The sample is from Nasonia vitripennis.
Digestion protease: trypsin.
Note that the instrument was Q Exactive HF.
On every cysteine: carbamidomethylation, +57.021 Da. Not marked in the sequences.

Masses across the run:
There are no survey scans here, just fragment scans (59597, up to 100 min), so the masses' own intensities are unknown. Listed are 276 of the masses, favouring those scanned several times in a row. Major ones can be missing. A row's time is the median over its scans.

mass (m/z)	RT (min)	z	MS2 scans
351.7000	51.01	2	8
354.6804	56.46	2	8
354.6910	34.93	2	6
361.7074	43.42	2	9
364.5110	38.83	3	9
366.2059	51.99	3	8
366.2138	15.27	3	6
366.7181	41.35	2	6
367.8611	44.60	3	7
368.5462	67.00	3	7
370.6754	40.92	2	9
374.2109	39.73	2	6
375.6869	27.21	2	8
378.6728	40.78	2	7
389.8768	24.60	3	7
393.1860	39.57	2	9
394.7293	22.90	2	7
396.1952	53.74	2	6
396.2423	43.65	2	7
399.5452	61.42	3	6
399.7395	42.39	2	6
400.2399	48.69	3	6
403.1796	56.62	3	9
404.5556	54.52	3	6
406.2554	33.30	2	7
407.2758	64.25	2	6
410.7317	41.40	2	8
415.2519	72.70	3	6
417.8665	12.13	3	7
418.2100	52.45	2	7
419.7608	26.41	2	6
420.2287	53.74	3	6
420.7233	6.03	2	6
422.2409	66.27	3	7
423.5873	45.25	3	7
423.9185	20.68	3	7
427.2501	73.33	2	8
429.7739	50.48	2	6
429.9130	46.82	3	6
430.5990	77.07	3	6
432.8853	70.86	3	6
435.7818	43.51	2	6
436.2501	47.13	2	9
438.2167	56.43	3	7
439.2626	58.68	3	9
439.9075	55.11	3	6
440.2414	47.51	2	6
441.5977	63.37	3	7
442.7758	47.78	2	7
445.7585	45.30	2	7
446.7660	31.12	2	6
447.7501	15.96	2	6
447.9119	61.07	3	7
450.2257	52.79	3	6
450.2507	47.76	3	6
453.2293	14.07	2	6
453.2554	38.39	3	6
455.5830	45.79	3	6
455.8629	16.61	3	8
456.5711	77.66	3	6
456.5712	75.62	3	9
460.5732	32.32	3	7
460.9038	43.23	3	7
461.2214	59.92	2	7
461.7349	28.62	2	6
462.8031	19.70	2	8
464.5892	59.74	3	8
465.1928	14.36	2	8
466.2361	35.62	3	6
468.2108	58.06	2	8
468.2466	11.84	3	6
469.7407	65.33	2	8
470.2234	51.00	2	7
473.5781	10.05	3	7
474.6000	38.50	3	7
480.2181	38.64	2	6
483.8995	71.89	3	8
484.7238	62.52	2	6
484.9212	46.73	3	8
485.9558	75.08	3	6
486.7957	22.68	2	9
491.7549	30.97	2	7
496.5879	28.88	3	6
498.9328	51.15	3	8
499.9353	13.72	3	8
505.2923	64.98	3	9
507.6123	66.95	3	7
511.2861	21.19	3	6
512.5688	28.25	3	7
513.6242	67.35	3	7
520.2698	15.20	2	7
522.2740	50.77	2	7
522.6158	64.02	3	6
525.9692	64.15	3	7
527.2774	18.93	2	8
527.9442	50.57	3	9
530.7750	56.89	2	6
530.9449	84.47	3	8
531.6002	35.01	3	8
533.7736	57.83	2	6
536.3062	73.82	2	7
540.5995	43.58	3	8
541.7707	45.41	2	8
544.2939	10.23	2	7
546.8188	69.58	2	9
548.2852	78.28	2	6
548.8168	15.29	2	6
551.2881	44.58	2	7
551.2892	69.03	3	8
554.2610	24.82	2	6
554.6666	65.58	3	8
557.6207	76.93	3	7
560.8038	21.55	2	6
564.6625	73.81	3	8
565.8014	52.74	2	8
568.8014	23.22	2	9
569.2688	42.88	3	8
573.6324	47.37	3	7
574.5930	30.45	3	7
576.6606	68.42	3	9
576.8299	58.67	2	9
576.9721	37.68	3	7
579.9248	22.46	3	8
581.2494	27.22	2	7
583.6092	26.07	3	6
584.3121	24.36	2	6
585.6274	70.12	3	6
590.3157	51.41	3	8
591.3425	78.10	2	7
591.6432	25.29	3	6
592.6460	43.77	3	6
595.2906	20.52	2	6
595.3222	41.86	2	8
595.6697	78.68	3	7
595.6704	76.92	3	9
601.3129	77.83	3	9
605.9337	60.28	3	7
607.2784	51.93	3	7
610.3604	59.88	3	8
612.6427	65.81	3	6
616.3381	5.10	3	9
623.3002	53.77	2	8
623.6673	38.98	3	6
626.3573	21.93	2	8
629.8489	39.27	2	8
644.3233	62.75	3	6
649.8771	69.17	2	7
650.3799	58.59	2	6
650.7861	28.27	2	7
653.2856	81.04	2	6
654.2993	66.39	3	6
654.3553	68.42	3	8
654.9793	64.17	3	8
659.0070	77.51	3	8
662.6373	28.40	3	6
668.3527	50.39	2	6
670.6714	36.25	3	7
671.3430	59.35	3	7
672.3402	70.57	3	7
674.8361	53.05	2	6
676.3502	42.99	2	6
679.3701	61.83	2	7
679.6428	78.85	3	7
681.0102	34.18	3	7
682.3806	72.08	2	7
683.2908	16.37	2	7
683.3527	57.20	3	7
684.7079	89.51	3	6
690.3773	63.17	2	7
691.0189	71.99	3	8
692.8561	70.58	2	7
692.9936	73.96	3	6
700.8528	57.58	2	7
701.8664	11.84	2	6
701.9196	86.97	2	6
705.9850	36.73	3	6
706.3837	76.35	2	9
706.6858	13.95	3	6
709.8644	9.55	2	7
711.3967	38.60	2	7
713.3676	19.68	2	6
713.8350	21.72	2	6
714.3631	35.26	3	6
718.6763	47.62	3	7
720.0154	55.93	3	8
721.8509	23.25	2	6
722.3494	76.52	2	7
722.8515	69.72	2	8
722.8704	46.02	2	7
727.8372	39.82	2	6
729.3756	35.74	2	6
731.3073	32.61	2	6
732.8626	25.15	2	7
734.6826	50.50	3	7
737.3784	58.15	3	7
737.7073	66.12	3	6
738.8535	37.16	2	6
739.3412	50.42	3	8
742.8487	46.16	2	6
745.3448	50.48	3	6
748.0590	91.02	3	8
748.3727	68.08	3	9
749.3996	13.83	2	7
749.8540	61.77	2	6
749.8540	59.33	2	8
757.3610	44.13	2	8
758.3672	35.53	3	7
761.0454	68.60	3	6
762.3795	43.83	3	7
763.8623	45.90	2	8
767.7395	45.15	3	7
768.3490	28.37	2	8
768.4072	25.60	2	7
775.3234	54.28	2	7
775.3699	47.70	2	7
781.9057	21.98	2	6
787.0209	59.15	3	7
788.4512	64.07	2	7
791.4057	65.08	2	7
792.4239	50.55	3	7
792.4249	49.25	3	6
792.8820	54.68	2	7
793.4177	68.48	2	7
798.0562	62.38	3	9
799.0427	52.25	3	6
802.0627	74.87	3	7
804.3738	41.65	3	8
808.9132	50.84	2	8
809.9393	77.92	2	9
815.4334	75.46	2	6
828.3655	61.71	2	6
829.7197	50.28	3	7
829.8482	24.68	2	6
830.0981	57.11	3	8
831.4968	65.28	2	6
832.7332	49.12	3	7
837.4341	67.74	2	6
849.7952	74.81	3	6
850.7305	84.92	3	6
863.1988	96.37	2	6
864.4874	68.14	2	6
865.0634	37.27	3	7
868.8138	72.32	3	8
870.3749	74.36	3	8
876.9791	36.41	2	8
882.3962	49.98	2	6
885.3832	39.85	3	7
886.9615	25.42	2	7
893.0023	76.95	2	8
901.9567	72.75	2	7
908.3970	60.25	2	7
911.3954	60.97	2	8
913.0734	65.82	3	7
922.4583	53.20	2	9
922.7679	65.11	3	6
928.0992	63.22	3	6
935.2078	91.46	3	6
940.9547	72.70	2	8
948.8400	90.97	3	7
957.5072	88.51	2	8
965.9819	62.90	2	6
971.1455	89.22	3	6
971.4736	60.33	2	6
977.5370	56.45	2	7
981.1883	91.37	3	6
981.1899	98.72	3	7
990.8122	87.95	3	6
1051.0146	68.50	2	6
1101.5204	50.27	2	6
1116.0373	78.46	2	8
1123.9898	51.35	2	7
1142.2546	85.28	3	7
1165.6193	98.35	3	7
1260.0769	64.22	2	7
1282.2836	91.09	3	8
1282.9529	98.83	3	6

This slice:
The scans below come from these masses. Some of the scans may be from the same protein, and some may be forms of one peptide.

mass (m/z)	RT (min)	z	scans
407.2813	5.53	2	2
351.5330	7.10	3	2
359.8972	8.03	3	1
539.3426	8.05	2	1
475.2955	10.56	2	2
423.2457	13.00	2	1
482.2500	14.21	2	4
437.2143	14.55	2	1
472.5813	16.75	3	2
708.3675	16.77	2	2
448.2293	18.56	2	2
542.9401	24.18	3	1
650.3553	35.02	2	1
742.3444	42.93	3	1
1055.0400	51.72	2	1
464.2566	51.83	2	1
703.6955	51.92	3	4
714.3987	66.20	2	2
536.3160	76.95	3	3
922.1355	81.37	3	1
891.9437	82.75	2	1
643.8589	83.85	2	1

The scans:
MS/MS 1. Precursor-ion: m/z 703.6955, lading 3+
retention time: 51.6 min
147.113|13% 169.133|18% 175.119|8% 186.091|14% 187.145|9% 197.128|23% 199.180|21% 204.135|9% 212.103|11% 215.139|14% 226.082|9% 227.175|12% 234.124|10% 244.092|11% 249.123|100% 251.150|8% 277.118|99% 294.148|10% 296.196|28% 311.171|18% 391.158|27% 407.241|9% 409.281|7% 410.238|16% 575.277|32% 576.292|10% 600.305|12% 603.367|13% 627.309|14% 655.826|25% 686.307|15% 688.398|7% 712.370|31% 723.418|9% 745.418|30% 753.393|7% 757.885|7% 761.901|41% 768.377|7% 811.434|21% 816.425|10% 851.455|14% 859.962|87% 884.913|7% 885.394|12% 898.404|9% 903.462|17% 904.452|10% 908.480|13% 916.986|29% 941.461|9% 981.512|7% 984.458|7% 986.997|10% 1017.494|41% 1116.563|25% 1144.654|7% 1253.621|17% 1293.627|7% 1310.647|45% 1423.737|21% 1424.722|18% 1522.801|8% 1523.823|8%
Peptide: FENPVVIGHVNSLQGNQEK 0.99
Matched peaks:
249.123: a2
277.118: b2
859.962: y16^2
1310.647: y12
761.901: y14^2
1017.494: y9
575.277: y5
712.370: y13^2
916.986: y17^2
296.196: int(PVV)
391.158: b3
655.826: y12^2
1116.563: y10
197.128: int(PV)
811.434: y15^2
1423.737: y13
169.133: int(PV-28)
311.171: int(NPV)
903.462: y8
1253.621: y11
410.238: int(NPVV)
686.307: y6-17
851.455: y16-17^2
627.309: y11^2
147.113: y1
908.480: y17-17^2
212.103: int(NP)
244.092: int(EN)
816.425: y7
407.241: int(VIGH)
226.082: int(EN-18)
1522.801: y14
1293.627: y12-17
981.512: y18^2
753.393: y14-17^2
409.281: int(PVVI)

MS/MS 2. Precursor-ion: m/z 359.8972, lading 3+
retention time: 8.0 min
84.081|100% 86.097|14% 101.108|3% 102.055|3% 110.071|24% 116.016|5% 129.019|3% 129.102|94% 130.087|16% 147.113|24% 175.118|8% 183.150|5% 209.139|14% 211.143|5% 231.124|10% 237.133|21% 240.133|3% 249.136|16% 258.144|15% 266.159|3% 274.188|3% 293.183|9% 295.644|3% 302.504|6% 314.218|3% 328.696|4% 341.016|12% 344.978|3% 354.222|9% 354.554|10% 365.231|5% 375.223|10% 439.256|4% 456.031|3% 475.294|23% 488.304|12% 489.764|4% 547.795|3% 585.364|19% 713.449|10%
Peptide: KHVKPLVEK 0.99
Matched peaks:
84.081: immonium K-17
129.102: y1-18
110.071: immonium H
147.113: y1
475.294: y8^2
585.364: y5
249.136: b2-17
130.087: y1-17
258.144: y2-18
86.097: immonium L/I
488.304: y4
375.223: y3
354.554: p-17^3 M+1
713.449: y6
293.183: y5^2
354.222: p-17^3
365.231: b3
439.256: int(PLVE)
266.159: b2
101.108: a1
102.055: immonium E

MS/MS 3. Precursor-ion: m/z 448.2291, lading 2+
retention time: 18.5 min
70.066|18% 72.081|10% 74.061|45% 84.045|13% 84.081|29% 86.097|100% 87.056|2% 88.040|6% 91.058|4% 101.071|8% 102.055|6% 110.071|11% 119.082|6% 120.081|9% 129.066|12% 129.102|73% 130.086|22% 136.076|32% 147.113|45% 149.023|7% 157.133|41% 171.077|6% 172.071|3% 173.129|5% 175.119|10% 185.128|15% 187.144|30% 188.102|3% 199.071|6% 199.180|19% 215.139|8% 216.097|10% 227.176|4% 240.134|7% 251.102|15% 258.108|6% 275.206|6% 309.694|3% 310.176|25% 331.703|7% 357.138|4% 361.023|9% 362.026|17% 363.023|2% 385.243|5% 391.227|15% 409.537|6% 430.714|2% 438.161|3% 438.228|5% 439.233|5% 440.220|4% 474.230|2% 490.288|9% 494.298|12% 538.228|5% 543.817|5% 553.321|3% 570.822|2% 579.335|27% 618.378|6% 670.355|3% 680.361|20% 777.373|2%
Peptide: TNGEAIYK 0.95
Matched peaks:
86.097: immonium L/I
129.102: y1-18
147.113: y1
74.061: a1
136.076: immonium Y
84.081: immonium K-17
310.176: y2
130.086: y1-17
680.361: y6
84.045: immonium E-18
494.298: y4
216.097: b2
102.055: immonium E
258.108: int(GEA)
199.071: b2-17
188.102: a2
777.373: y7-17
87.056: immonium N

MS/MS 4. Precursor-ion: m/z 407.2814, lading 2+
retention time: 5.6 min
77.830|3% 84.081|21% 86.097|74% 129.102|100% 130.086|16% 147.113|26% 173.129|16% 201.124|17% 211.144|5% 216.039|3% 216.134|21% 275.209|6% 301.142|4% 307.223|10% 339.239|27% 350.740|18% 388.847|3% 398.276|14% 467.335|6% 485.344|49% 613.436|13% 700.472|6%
Peptide: LSKPLKK 0.99
Matched peaks:
129.102: y1-18
86.097: immonium L/I
485.344: y4
339.239: int(KPL)
147.113: y1
216.134: int(SK)
84.081: immonium K-17
350.740: y6^2
201.124: b2
130.086: y1-17
173.129: a2
398.276: p-18^2
613.436: y5
307.223: y5^2
275.209: y2
467.335: y4-18
700.472: y6
211.144: int(PL)

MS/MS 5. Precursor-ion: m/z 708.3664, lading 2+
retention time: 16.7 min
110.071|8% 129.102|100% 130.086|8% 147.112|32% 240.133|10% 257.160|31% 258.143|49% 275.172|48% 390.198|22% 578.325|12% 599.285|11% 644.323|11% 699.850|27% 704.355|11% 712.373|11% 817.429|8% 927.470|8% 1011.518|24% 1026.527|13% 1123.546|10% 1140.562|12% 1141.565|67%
Peptide: KFEGHINTVDQK 0.99
Matched peaks:
129.102: y1-18
1141.565: b10
258.143: y2-17
275.172: y2
147.112: y1
257.160: y2-18
699.850: p-17^2
1011.518: y9
390.198: y3
1026.527: b9
1140.562: y10
704.355: y6
644.323: y11^2
712.373: b6
599.285: b5
1123.546: b10-18
817.429: y7
927.470: b8
110.071: immonium H
130.086: y1-17

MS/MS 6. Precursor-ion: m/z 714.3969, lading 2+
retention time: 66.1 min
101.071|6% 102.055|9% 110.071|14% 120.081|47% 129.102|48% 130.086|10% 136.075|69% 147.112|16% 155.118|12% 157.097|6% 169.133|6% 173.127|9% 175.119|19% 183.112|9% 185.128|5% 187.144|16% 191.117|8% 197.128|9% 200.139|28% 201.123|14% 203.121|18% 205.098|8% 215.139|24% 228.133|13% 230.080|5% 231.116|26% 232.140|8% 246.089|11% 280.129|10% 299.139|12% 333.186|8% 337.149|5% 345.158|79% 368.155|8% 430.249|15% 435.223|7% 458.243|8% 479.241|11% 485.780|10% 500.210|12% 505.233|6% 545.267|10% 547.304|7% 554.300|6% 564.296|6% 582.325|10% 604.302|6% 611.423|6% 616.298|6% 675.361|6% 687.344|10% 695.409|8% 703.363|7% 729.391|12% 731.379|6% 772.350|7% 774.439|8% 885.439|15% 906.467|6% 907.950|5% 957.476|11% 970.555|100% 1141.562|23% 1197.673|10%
Peptide: VMNIPVVQSAIEK 0.99
Matched peaks:
970.555: y9
345.158: b3
129.102: y1-18
231.116: b2
203.121: a2
147.112: y1
430.249: a4
1197.673: y11
130.086: y1-17
485.780: y9^2
582.325: int(PVVQSA)
102.055: immonium E
774.439: y7
458.243: b4
547.304: y5
675.361: y6
101.071: immonium Q

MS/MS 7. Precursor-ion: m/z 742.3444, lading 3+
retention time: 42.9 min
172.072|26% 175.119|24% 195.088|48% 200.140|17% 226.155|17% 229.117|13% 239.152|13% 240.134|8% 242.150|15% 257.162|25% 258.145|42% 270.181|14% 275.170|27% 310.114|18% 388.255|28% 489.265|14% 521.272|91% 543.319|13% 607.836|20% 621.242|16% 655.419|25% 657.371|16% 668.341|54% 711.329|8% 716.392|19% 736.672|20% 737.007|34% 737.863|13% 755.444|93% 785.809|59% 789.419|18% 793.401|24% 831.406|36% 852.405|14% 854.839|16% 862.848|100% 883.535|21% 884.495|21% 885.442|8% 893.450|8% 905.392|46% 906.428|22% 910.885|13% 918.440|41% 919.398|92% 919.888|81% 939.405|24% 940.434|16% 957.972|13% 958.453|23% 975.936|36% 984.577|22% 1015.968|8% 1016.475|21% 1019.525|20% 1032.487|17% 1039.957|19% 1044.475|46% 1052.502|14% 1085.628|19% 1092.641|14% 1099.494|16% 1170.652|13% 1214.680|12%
Peptide: HGDFYNCQDRYNPGILQK 0.90
Matched peaks:
862.848: b14^2
919.398: b15^2
785.809: b12^2
195.088: b2
1044.475: y17^2
258.145: y2-17
975.936: b16^2
737.007: p-17^3 M+1
388.255: y3
275.170: y2
655.419: y6
257.162: y2-18
958.453: y15^2
736.672: p-17^3
1039.957: b17^2
310.114: b3
737.863: y12-17^2
910.885: b15-17^2
1015.968: y16^2

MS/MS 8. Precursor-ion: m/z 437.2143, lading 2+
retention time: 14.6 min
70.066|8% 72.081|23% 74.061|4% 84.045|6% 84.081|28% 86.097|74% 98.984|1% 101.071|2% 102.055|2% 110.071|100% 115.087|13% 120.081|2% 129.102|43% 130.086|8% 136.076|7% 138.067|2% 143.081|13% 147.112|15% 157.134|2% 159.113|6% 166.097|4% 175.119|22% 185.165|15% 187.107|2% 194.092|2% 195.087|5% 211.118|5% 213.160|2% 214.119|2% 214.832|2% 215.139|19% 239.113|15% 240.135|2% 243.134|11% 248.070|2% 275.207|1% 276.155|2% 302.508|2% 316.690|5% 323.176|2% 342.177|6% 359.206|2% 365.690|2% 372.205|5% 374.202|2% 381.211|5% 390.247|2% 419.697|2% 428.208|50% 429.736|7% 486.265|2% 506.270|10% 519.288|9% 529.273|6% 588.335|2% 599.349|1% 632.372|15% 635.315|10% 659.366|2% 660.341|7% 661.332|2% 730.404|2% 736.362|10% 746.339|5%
Peptide: HTEFPSR 0.99
Matched peaks:
110.071: immonium H
428.208: p-18^2
175.119: y1
239.113: b2
635.315: y5
736.362: y6
506.270: y4
70.066: immonium P
342.177: y3-17
84.045: immonium E-18
211.118: a2
74.061: immonium T
120.081: immonium F
102.055: immonium E
359.206: y3

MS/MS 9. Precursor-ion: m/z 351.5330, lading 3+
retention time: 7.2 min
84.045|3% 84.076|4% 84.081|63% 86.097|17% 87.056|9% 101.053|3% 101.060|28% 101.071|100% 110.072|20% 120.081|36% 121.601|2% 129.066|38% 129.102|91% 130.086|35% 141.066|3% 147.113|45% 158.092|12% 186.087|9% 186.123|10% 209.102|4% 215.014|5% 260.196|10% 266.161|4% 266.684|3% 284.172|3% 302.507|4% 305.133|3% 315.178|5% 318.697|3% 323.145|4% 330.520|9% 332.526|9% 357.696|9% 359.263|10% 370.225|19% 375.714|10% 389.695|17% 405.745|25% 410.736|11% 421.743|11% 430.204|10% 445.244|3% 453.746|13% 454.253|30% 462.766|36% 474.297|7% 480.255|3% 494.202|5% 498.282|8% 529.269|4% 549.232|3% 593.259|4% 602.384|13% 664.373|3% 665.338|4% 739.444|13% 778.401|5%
Peptide: GANAHKDVLK 0.99
Matched peaks:
101.071: a2
129.102: y1-18
84.081: immonium K-17
147.113: y1
129.066: b2
462.766: y8^2
130.086: y1-17
454.253: y8-17^2
405.745: y7^2
110.072: immonium H
370.225: y6^2
86.097: immonium L/I
602.384: y5
739.444: y6
453.746: b9^2
158.092: int(AN-28)
260.196: y2
359.263: y3
332.526: y9^3
87.056: immonium N
186.087: int(AN)
498.282: y9^2
474.297: y4
266.161: int(HK)
209.102: int(AH)
323.145: int(NAH)
480.255: int(HKDV)

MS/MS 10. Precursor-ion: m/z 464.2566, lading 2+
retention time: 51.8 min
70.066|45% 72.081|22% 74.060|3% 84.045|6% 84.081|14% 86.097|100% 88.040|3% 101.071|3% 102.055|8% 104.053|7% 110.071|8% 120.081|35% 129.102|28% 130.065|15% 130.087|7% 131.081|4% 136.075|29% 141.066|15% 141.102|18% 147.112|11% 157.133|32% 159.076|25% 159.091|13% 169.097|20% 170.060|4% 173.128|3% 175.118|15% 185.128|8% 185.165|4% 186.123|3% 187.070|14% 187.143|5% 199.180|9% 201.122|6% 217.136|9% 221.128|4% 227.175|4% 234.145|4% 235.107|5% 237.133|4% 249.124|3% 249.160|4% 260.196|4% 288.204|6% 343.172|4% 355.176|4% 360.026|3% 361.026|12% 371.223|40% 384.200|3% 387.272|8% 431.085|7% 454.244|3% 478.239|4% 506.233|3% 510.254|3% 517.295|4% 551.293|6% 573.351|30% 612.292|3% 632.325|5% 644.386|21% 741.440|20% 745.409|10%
Peptide: GEPAWVIR 0.99
Matched peaks:
86.097: immonium L/I
70.066: immonium P
371.223: y6^2
573.351: y4
159.076: a2
72.081: immonium V
644.386: y5
169.097: int(PA)
741.440: y6
141.102: int(PA-28)
175.118: y1
187.070: b2
159.091: immonium W
102.055: immonium E
387.272: y3
84.045: immonium E-18
288.204: y2
355.176: int(PAW)
454.244: int(PAWV)

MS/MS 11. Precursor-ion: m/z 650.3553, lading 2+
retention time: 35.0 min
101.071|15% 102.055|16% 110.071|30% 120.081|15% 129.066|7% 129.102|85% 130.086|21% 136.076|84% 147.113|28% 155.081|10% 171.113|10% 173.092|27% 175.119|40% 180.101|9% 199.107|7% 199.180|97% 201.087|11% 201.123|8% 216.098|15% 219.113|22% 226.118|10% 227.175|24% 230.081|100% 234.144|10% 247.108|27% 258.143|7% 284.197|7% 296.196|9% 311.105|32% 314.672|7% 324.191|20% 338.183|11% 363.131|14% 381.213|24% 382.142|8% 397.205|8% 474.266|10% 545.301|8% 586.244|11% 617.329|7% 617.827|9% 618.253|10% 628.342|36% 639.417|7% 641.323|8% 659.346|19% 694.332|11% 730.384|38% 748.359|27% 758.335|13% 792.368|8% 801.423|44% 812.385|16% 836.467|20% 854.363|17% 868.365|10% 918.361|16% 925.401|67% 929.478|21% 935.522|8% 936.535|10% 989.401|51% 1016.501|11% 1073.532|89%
Peptide: LIGSQAANAAVER 0.99
Matched peaks:
199.180: a2
1073.532: y11
801.423: y8
175.119: y1
730.384: y7
227.175: b2
929.478: y9
659.346: y6
102.055: immonium E
101.071: immonium Q
1016.501: y10
474.266: y4
545.301: y5
284.197: b3
258.143: int(IGS)

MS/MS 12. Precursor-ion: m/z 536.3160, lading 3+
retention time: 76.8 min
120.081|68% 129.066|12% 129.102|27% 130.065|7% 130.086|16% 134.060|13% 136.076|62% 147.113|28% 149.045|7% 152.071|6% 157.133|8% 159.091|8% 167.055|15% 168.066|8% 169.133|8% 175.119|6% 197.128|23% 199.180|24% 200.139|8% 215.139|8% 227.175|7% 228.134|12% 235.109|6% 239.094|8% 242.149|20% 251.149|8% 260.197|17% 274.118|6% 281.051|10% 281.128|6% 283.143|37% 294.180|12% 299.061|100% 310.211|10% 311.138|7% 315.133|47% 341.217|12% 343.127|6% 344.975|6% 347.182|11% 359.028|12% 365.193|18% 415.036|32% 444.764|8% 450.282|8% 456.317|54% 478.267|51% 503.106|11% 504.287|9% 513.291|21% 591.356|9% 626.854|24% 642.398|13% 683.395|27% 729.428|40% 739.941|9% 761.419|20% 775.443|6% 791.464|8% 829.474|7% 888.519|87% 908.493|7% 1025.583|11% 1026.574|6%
Peptide: GALINIHPSLLPSFK 0.99
Matched peaks:
888.519: y8
120.081: immonium F
478.267: y4
147.113: y1
683.395: y12^2
129.102: y1-18
626.854: y11^2
513.291: y9^2
242.149: b3
365.193: int(NIH)
130.086: y1-17
294.180: y2
341.217: int(LIN)
129.066: b2
1025.583: y9
504.287: y9-18^2
739.941: y13^2
591.356: y5
444.764: y8^2
791.464: y7

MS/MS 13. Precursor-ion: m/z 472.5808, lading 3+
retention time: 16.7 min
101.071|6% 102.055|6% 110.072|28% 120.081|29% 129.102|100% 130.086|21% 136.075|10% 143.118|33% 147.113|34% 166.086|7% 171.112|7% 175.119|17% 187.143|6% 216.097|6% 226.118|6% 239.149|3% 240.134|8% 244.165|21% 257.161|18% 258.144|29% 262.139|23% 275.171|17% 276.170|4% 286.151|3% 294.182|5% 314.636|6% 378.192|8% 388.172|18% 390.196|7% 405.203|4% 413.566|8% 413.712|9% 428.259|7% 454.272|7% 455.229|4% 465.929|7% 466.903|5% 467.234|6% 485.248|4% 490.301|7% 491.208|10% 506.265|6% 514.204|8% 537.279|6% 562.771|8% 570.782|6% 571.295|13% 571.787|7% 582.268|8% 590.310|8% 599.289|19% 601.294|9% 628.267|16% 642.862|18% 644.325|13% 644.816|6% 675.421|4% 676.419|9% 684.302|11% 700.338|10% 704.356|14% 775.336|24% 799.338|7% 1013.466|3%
Same neutral mass as scan 5, in a different charge state and at about the same time. Shared peaks include scan 5's b5, y1, y2, y3, y6 and y11^2.
Peptide: KFEGHINTVDQK 0.99
Matched peaks:
129.102: y1-18
147.113: y1
258.144: y2-17
120.081: immonium F
110.072: immonium H
130.086: y1-17
599.289: b5
257.161: y2-18
275.171: y2
704.356: y6
644.325: y11^2
571.295: b10^2
413.712: b7^2
562.771: b10-17^2
582.268: b5-17
590.310: y5
390.196: y3
467.234: p-17^3 M+1
506.265: y9^2
570.782: y10^2
101.071: immonium Q
102.055: immonium E
466.903: p-17^3
276.170: b2
455.229: b8-18^2
405.203: b7-17^2

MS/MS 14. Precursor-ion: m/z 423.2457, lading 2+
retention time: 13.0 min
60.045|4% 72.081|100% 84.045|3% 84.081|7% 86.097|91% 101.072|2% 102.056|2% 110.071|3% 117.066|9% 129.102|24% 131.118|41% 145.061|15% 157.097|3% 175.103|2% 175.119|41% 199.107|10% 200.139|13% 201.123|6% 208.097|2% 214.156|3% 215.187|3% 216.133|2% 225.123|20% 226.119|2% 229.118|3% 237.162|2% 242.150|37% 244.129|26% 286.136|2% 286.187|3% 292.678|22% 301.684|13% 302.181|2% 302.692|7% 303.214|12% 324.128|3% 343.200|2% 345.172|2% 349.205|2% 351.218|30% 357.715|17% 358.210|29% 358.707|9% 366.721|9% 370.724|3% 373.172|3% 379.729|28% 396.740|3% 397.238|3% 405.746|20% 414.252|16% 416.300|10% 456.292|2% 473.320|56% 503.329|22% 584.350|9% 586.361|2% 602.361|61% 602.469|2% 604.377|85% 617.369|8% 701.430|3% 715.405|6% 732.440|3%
Peptide: SGVEGLKR 0.99
Matched peaks:
72.081: immonium V
86.097: immonium L/I
602.361: y5
473.320: y4
175.119: y1
351.218: y6^2
379.729: y7^2
244.129: b3
129.102: int(GV-28)
292.678: y5-18^2
145.061: b2
301.684: y5^2
303.214: y2
416.300: y3
117.066: a2
584.350: y5-18
84.081: immonium K-17
201.123: int(VE-28)
60.045: a1
370.724: y7-18^2
229.118: int(VE)
286.187: y2-17
157.097: int(GV)
84.045: immonium E-18
373.172: b4
701.430: y6
456.292: y4-17
102.056: immonium E
237.162: y4^2
226.119: b3-18
216.133: a3
Probable co-eluting peptide: LQTSIKR, 2+, precursor 423.26. Ions: b2 242.150, b3 343.200, y4 503.329, y5 604.377, y6 732.440

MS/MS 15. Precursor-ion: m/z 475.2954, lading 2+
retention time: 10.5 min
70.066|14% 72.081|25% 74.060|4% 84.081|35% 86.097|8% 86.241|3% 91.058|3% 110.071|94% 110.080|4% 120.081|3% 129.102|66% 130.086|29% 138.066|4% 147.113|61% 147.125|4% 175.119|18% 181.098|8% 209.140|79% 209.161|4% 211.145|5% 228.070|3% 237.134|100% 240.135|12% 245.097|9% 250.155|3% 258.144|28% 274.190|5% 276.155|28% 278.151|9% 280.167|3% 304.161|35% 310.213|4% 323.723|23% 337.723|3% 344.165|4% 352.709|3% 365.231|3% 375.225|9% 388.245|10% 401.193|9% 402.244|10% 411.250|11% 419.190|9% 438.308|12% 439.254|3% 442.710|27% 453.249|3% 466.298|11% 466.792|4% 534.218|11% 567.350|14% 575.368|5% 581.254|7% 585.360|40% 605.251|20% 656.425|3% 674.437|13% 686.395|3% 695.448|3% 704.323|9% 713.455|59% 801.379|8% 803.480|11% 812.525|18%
Compared with scan 2, the neutral mass is about 128.09 Da lighter. The peaks in common include that scan's y1, y3, y5 and y6. Shifted by that mass: that scan's b3 to 237.134 (b2 here).
Peptide: HVKPLVEK 0.99
Matched peaks:
237.134: b2
110.071: immonium H
209.140: a2
129.102: y1-18
147.113: y1
713.455: y6
585.360: y5
84.081: immonium K-17
130.086: y1-17
258.144: y2-18
276.155: y2
72.081: immonium V
812.525: y7
70.066: immonium P
567.350: y5-18
674.437: b6
438.308: int(VKPL)
803.480: b7
402.244: b7^2
375.225: y3
86.097: immonium L/I
211.145: int(PL)
575.368: b5
310.213: int(PLV)
365.231: b3
337.723: b6^2
656.425: b6-18
695.448: y6-18
439.254: int(PLVE)

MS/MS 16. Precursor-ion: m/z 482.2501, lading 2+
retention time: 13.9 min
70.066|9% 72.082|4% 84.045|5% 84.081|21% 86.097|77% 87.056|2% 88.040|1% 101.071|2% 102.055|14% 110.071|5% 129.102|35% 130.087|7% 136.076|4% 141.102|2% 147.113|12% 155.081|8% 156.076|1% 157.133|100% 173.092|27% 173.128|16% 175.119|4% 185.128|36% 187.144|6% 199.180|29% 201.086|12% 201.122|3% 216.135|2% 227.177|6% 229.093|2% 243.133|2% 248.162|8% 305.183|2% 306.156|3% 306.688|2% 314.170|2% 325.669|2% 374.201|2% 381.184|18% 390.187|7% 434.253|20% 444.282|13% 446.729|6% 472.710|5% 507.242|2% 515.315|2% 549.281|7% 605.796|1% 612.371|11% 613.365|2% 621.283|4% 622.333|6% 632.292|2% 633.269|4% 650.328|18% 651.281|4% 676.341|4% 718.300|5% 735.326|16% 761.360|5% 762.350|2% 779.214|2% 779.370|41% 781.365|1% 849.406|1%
Peptide: AIETDMRK 0.99
Matched peaks:
157.133: a2
86.097: immonium L/I
779.370: y6
185.128: b2
129.102: y1-18
84.081: immonium K-17
434.253: y3
381.184: y6-18^2
650.328: y5
102.055: immonium E
147.113: y1
390.187: y6^2
130.087: y1-17
549.281: y4
446.729: y7^2
761.360: y6-18
84.045: immonium E-18
762.350: y6-17
243.133: int(IE)
314.170: b3
325.669: y5^2
88.040: immonium D

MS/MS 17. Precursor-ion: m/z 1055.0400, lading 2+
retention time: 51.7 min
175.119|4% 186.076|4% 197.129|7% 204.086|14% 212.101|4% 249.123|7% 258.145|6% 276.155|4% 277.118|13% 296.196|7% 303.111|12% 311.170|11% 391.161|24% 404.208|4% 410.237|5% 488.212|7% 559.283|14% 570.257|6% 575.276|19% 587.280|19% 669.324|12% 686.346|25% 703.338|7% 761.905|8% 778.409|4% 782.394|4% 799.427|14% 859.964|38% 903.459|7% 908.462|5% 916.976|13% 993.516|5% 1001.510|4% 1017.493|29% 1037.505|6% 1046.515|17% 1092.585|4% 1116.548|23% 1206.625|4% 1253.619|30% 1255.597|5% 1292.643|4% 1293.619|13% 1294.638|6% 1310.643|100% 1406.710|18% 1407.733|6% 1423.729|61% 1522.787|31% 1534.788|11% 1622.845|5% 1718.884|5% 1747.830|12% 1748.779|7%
Same neutral mass as scan 1, at another charge and at about the same time. Shared peaks include that scan's y10, y11, y12, y13, y14, y14^2, y16^2 and y17^2.
Peptide: FENPVVIGHVNSLQGNQEK 0.99
Matched peaks:
1310.643: y12
1423.729: y13
859.964: y16^2
1522.787: y14
1253.619: y11
1017.493: y9
686.346: b6
391.161: b3
1116.548: y10
575.276: y5
587.280: b5
1406.710: y13-17
1046.515: p-17^2
799.427: b7
559.283: a5
916.976: y17^2
277.118: b2
1293.619: y12-17
669.324: b6-17
1534.788: b14
311.170: int(NPV)
761.905: y14^2
488.212: b4
249.123: a2
197.129: int(PV)
296.196: int(PVV)
903.459: y8
703.338: y6
570.257: b5-17
258.145: y2-18
1718.884: y16
410.237: int(NPVV)
908.462: b17-18^2
993.516: b9
276.155: y2
1092.585: b10
1206.625: b11
1292.643: y12-18
782.394: b7-17
212.101: int(NP)
404.208: y3

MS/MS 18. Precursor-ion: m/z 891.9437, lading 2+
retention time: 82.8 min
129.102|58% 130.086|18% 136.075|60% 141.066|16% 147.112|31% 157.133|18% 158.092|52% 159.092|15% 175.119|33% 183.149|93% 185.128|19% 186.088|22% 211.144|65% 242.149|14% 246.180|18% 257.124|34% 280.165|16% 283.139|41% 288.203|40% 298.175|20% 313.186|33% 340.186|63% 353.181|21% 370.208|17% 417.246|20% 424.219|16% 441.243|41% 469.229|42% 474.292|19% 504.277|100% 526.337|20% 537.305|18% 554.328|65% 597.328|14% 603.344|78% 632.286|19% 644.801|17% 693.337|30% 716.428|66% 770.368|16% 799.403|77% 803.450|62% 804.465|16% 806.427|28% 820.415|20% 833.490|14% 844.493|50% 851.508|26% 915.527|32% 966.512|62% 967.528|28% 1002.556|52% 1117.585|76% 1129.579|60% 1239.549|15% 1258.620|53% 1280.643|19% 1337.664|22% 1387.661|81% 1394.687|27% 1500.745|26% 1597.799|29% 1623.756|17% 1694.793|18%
Peptide: NAPLEEYYSLEDLVK 0.99
Matched peaks:
1387.661: y11
799.403: y13^2
340.186: int(PLE)
966.512: y8
803.450: y7
1129.579: y9
136.075: immonium Y
129.102: y1-18
1258.620: y10
158.092: a2
469.229: int(PLEE)
283.139: b3
147.112: y1
1597.799: y13
1500.745: y12
186.088: b2
474.292: y4
130.086: y1-17
246.180: y2

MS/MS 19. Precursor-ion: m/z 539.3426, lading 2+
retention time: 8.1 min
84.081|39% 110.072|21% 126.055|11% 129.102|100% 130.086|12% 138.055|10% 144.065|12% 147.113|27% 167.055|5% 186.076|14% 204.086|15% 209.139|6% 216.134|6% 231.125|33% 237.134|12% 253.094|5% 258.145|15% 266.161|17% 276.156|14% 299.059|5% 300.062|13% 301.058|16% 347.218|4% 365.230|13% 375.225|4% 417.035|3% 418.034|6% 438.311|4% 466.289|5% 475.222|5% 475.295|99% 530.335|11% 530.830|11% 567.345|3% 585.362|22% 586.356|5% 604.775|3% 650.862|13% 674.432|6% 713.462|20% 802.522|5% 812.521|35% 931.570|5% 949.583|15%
The same neutral mass as scan 2, at another charge and at about the same time. The peaks in common include scan 2's b2, b3, y1, y3, y5, y6 and y8^2.
Peptide: KHVKPLVEK 0.99
Matched peaks:
129.102: y1-18
475.295: y8^2
84.081: immonium K-17
812.521: y7
147.113: y1
585.362: y5
110.072: immonium H
713.462: y6
266.161: b2
949.583: y8
258.145: y2-18
276.156: y2
365.230: b3
130.086: y1-17
237.134: int(HV)
530.830: p-17^2
530.335: p-18^2
209.139: int(HV-28)
802.522: b7
466.289: b8^2
931.570: b8
347.218: b3-18
375.225: y3
567.345: y5-18

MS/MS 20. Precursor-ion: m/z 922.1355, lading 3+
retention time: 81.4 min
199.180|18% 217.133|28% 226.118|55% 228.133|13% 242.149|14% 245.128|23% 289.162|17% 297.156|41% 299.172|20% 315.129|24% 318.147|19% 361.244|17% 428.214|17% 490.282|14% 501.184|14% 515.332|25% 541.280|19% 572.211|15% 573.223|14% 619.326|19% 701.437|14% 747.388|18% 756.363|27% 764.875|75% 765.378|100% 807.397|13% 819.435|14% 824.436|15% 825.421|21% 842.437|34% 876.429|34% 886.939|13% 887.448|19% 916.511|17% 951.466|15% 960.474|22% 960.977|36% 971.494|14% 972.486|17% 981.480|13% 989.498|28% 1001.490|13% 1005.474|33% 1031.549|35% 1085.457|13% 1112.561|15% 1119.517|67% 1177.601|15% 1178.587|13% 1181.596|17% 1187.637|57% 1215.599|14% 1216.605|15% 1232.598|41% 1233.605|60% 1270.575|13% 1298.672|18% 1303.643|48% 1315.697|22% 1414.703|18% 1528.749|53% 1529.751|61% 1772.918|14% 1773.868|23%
Peptide: ANEILSTQYGAMAVQGVDNTSVLINR 0.90
Matched peaks:
1187.637: y11
1031.549: y9
515.332: y4
315.129: b3
1315.697: y12
1298.672: y12-17
289.162: y2
428.214: b4
916.511: y8
1112.561: y21^2
701.437: y6

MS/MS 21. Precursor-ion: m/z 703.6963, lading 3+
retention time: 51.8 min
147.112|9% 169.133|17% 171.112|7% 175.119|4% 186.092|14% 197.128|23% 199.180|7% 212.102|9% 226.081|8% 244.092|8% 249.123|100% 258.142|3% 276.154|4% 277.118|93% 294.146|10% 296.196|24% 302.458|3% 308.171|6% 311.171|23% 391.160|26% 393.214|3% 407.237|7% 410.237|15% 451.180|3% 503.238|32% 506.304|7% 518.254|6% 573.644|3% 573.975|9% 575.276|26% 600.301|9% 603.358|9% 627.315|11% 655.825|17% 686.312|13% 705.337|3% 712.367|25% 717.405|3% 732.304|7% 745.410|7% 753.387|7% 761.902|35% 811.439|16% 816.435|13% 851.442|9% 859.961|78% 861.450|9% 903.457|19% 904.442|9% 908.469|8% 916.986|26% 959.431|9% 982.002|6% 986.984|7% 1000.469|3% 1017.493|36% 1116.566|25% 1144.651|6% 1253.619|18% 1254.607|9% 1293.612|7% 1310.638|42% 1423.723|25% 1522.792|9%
The same neutral mass as scan 17, at another charge and at about the same time. Recurring here: scan 17's y10, y11, y12, y13, y14, y14^2, y16^2 and y17^2.
Peptide: FENPVVIGHVNSLQGNQEK 0.99
Matched peaks:
249.123: a2
277.118: b2
859.961: y16^2
1310.638: y12
1017.493: y9
761.902: y14^2
916.986: y17^2
391.160: b3
575.276: y5
1116.566: y10
712.367: y13^2
1423.723: y13
296.196: int(PVV)
311.171: int(NPV)
197.128: int(PV)
903.457: y8
1253.619: y11
169.133: int(PV-28)
655.825: y12^2
811.439: y15^2
410.237: int(NPVV)
686.312: y6-17
627.315: y11^2
851.442: y16-17^2
1522.792: y14
212.102: int(NP)
147.112: y1
603.358: int(PVVIGH)
244.092: int(EN)
226.081: int(EN-18)
908.469: b17-18^2
407.237: int(VIGH)
1293.612: y12-17
753.387: y14-17^2
171.112: int(IG)
308.171: int(IGH)
518.254: y4
276.154: y2
258.142: y2-18
573.644: y16^3
1000.469: y9-17

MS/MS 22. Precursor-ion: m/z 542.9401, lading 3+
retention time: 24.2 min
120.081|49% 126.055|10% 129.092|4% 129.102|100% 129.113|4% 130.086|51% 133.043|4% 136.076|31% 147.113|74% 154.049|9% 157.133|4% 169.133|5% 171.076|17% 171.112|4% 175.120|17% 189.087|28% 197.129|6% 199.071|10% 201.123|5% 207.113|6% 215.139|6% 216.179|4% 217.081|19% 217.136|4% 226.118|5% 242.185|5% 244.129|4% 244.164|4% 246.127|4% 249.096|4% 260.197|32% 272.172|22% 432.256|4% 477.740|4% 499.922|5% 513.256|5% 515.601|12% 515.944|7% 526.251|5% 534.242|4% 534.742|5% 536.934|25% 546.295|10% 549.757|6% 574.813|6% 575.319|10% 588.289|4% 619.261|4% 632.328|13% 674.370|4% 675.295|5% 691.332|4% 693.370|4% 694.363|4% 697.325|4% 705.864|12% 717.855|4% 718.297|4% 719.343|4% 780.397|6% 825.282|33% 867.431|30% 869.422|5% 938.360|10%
Peptide: ESFDKEM(ox)NKELIK 0.85
Matched peaks:
129.102: y1-18
147.113: y1
130.086: y1-17
120.081: immonium F
260.197: y2
189.087: a2
536.934: p-18^3
217.081: b2
632.328: y10^2
705.864: y11^2
199.071: b2-18
574.813: y9^2
242.185: y2-18
499.922: y12^3
675.295: b11-18^2
619.261: b10-17^2
718.297: b6-18
244.129: int(DK)

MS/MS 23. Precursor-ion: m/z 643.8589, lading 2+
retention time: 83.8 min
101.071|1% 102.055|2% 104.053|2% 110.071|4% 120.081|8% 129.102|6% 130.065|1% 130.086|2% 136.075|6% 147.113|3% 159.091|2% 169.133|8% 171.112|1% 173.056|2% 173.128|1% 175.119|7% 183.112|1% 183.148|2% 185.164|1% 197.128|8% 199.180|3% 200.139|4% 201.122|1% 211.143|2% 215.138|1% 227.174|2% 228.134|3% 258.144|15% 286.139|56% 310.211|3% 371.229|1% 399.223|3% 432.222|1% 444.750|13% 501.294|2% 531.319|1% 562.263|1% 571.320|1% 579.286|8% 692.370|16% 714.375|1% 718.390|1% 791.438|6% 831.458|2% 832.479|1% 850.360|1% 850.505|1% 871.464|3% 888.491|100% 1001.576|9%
Peptide: DGIIPVIFQER 0.99
Matched peaks:
888.491: y7
286.139: b3
692.370: y5
258.144: a3
444.750: y7^2
1001.576: y8
579.286: y4
169.133: int(PV-28)
197.128: int(PV)
120.081: immonium F
175.119: y1
791.438: y6
310.211: int(IPV)
871.464: y7-17
399.223: b4
199.180: int(II-28)
183.148: int(IP-28)
501.294: y8^2
211.143: int(IP)
173.056: b2
227.174: int(II)
102.055: immonium E
101.071: immonium Q
432.222: y3
171.112: int(GI)
371.229: a4
562.263: y4-17

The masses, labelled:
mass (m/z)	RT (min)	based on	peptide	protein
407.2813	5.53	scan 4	LSKPLKK	Trifunctional purine biosynthetic protein adenosine-3 (A0A7M7G3M4)
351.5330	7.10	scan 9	GANAHKDVLK	Trifunctional purine biosynthetic protein adenosine-3 (A0A7M7G3M4)
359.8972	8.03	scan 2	KHVKPLVEK	Trifunctional purine biosynthetic protein adenosine-3 (A0A7M7G3M4)
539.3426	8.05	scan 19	KHVKPLVEK	Trifunctional purine biosynthetic protein adenosine-3 (A0A7M7G3M4)
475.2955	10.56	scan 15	HVKPLVEK	Trifunctional purine biosynthetic protein adenosine-3 (A0A7M7G3M4)
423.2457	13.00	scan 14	SGVEGLKR	Trifunctional purine biosynthetic protein adenosine-3 (A0A7M7G3M4)
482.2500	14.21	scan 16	AIETDMRK	Trifunctional purine biosynthetic protein adenosine-3 (A0A7M7G3M4)
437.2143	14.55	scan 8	HTEFPSR	Trifunctional purine biosynthetic protein adenosine-3 (A0A7M7G3M4)
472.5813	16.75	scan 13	KFEGHINTVDQK	Lipid storage droplets surface-binding protein 1 (A0A7M7QJV7)
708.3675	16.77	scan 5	KFEGHINTVDQK	Lipid storage droplets surface-binding protein 1 (A0A7M7QJV7)
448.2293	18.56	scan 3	TNGEAIYK	Putative alpha-L-fucosidase (A0A7M7LJH5)
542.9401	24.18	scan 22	ESFDKEM(ox)NKELIK	Trifunctional purine biosynthetic protein adenosine-3 (A0A7M7G3M4)
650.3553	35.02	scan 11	LIGSQAANAAVER	Lipid storage droplets surface-binding protein 1 (A0A7M7QJV7)
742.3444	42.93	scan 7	HGDFYNCQDRYNPGILQK	Putative alpha-L-fucosidase (A0A7M7LJH5)
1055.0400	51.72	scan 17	FENPVVIGHVNSLQGNQEK	Trifunctional purine biosynthetic protein adenosine-3 (A0A7M7G3M4)
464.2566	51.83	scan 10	GEPAWVIR	Putative alpha-L-fucosidase (A0A7M7LJH5)
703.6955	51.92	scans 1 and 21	FENPVVIGHVNSLQGNQEK	Trifunctional purine biosynthetic protein adenosine-3 (A0A7M7G3M4)
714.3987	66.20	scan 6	VMNIPVVQSAIEK	Lipid storage droplets surface-binding protein 1 (A0A7M7QJV7)
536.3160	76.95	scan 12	GALINIHPSLLPSFK	Trifunctional purine biosynthetic protein adenosine-3 (A0A7M7G3M4)
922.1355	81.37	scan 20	ANEILSTQYGAMAVQGVDNTSVLINR	Lipid storage droplets surface-binding protein 1 (A0A7M7QJV7)
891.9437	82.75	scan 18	NAPLEEYYSLEDLVK	Putative alpha-L-fucosidase (A0A7M7LJH5)
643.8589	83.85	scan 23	DGIIPVIFQER	Putative alpha-L-fucosidase (A0A7M7LJH5)

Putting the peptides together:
- Scans 1, 2, 4, 8, 9, 12, 14, 15, 16, 17, 19, 21 and 22: 10 peptides of Trifunctional purine biosynthetic protein adenosine-3 (A0A7M7G3M4). These scans cover residues 760-778, 787-809, 847-854, 867-886 and 911-935 of its 1010 residues.
- Scans 3, 7, 10, 18 and 23: 5 peptides of Putative alpha-L-fucosidase (100121222, A0A7M7LJH5). These scans cover residues 285-302, 321-335, 356-366, 376-383 and 464-471 of its 477 residues.
- Scans 5, 6, 11, 13 and 20: 4 peptides of Lipid storage droplets surface-binding protein 1 (A0A7M7QJV7). These scans cover residues 132-144, 772-784, 827-838 and 901-926 of its 1037 residues.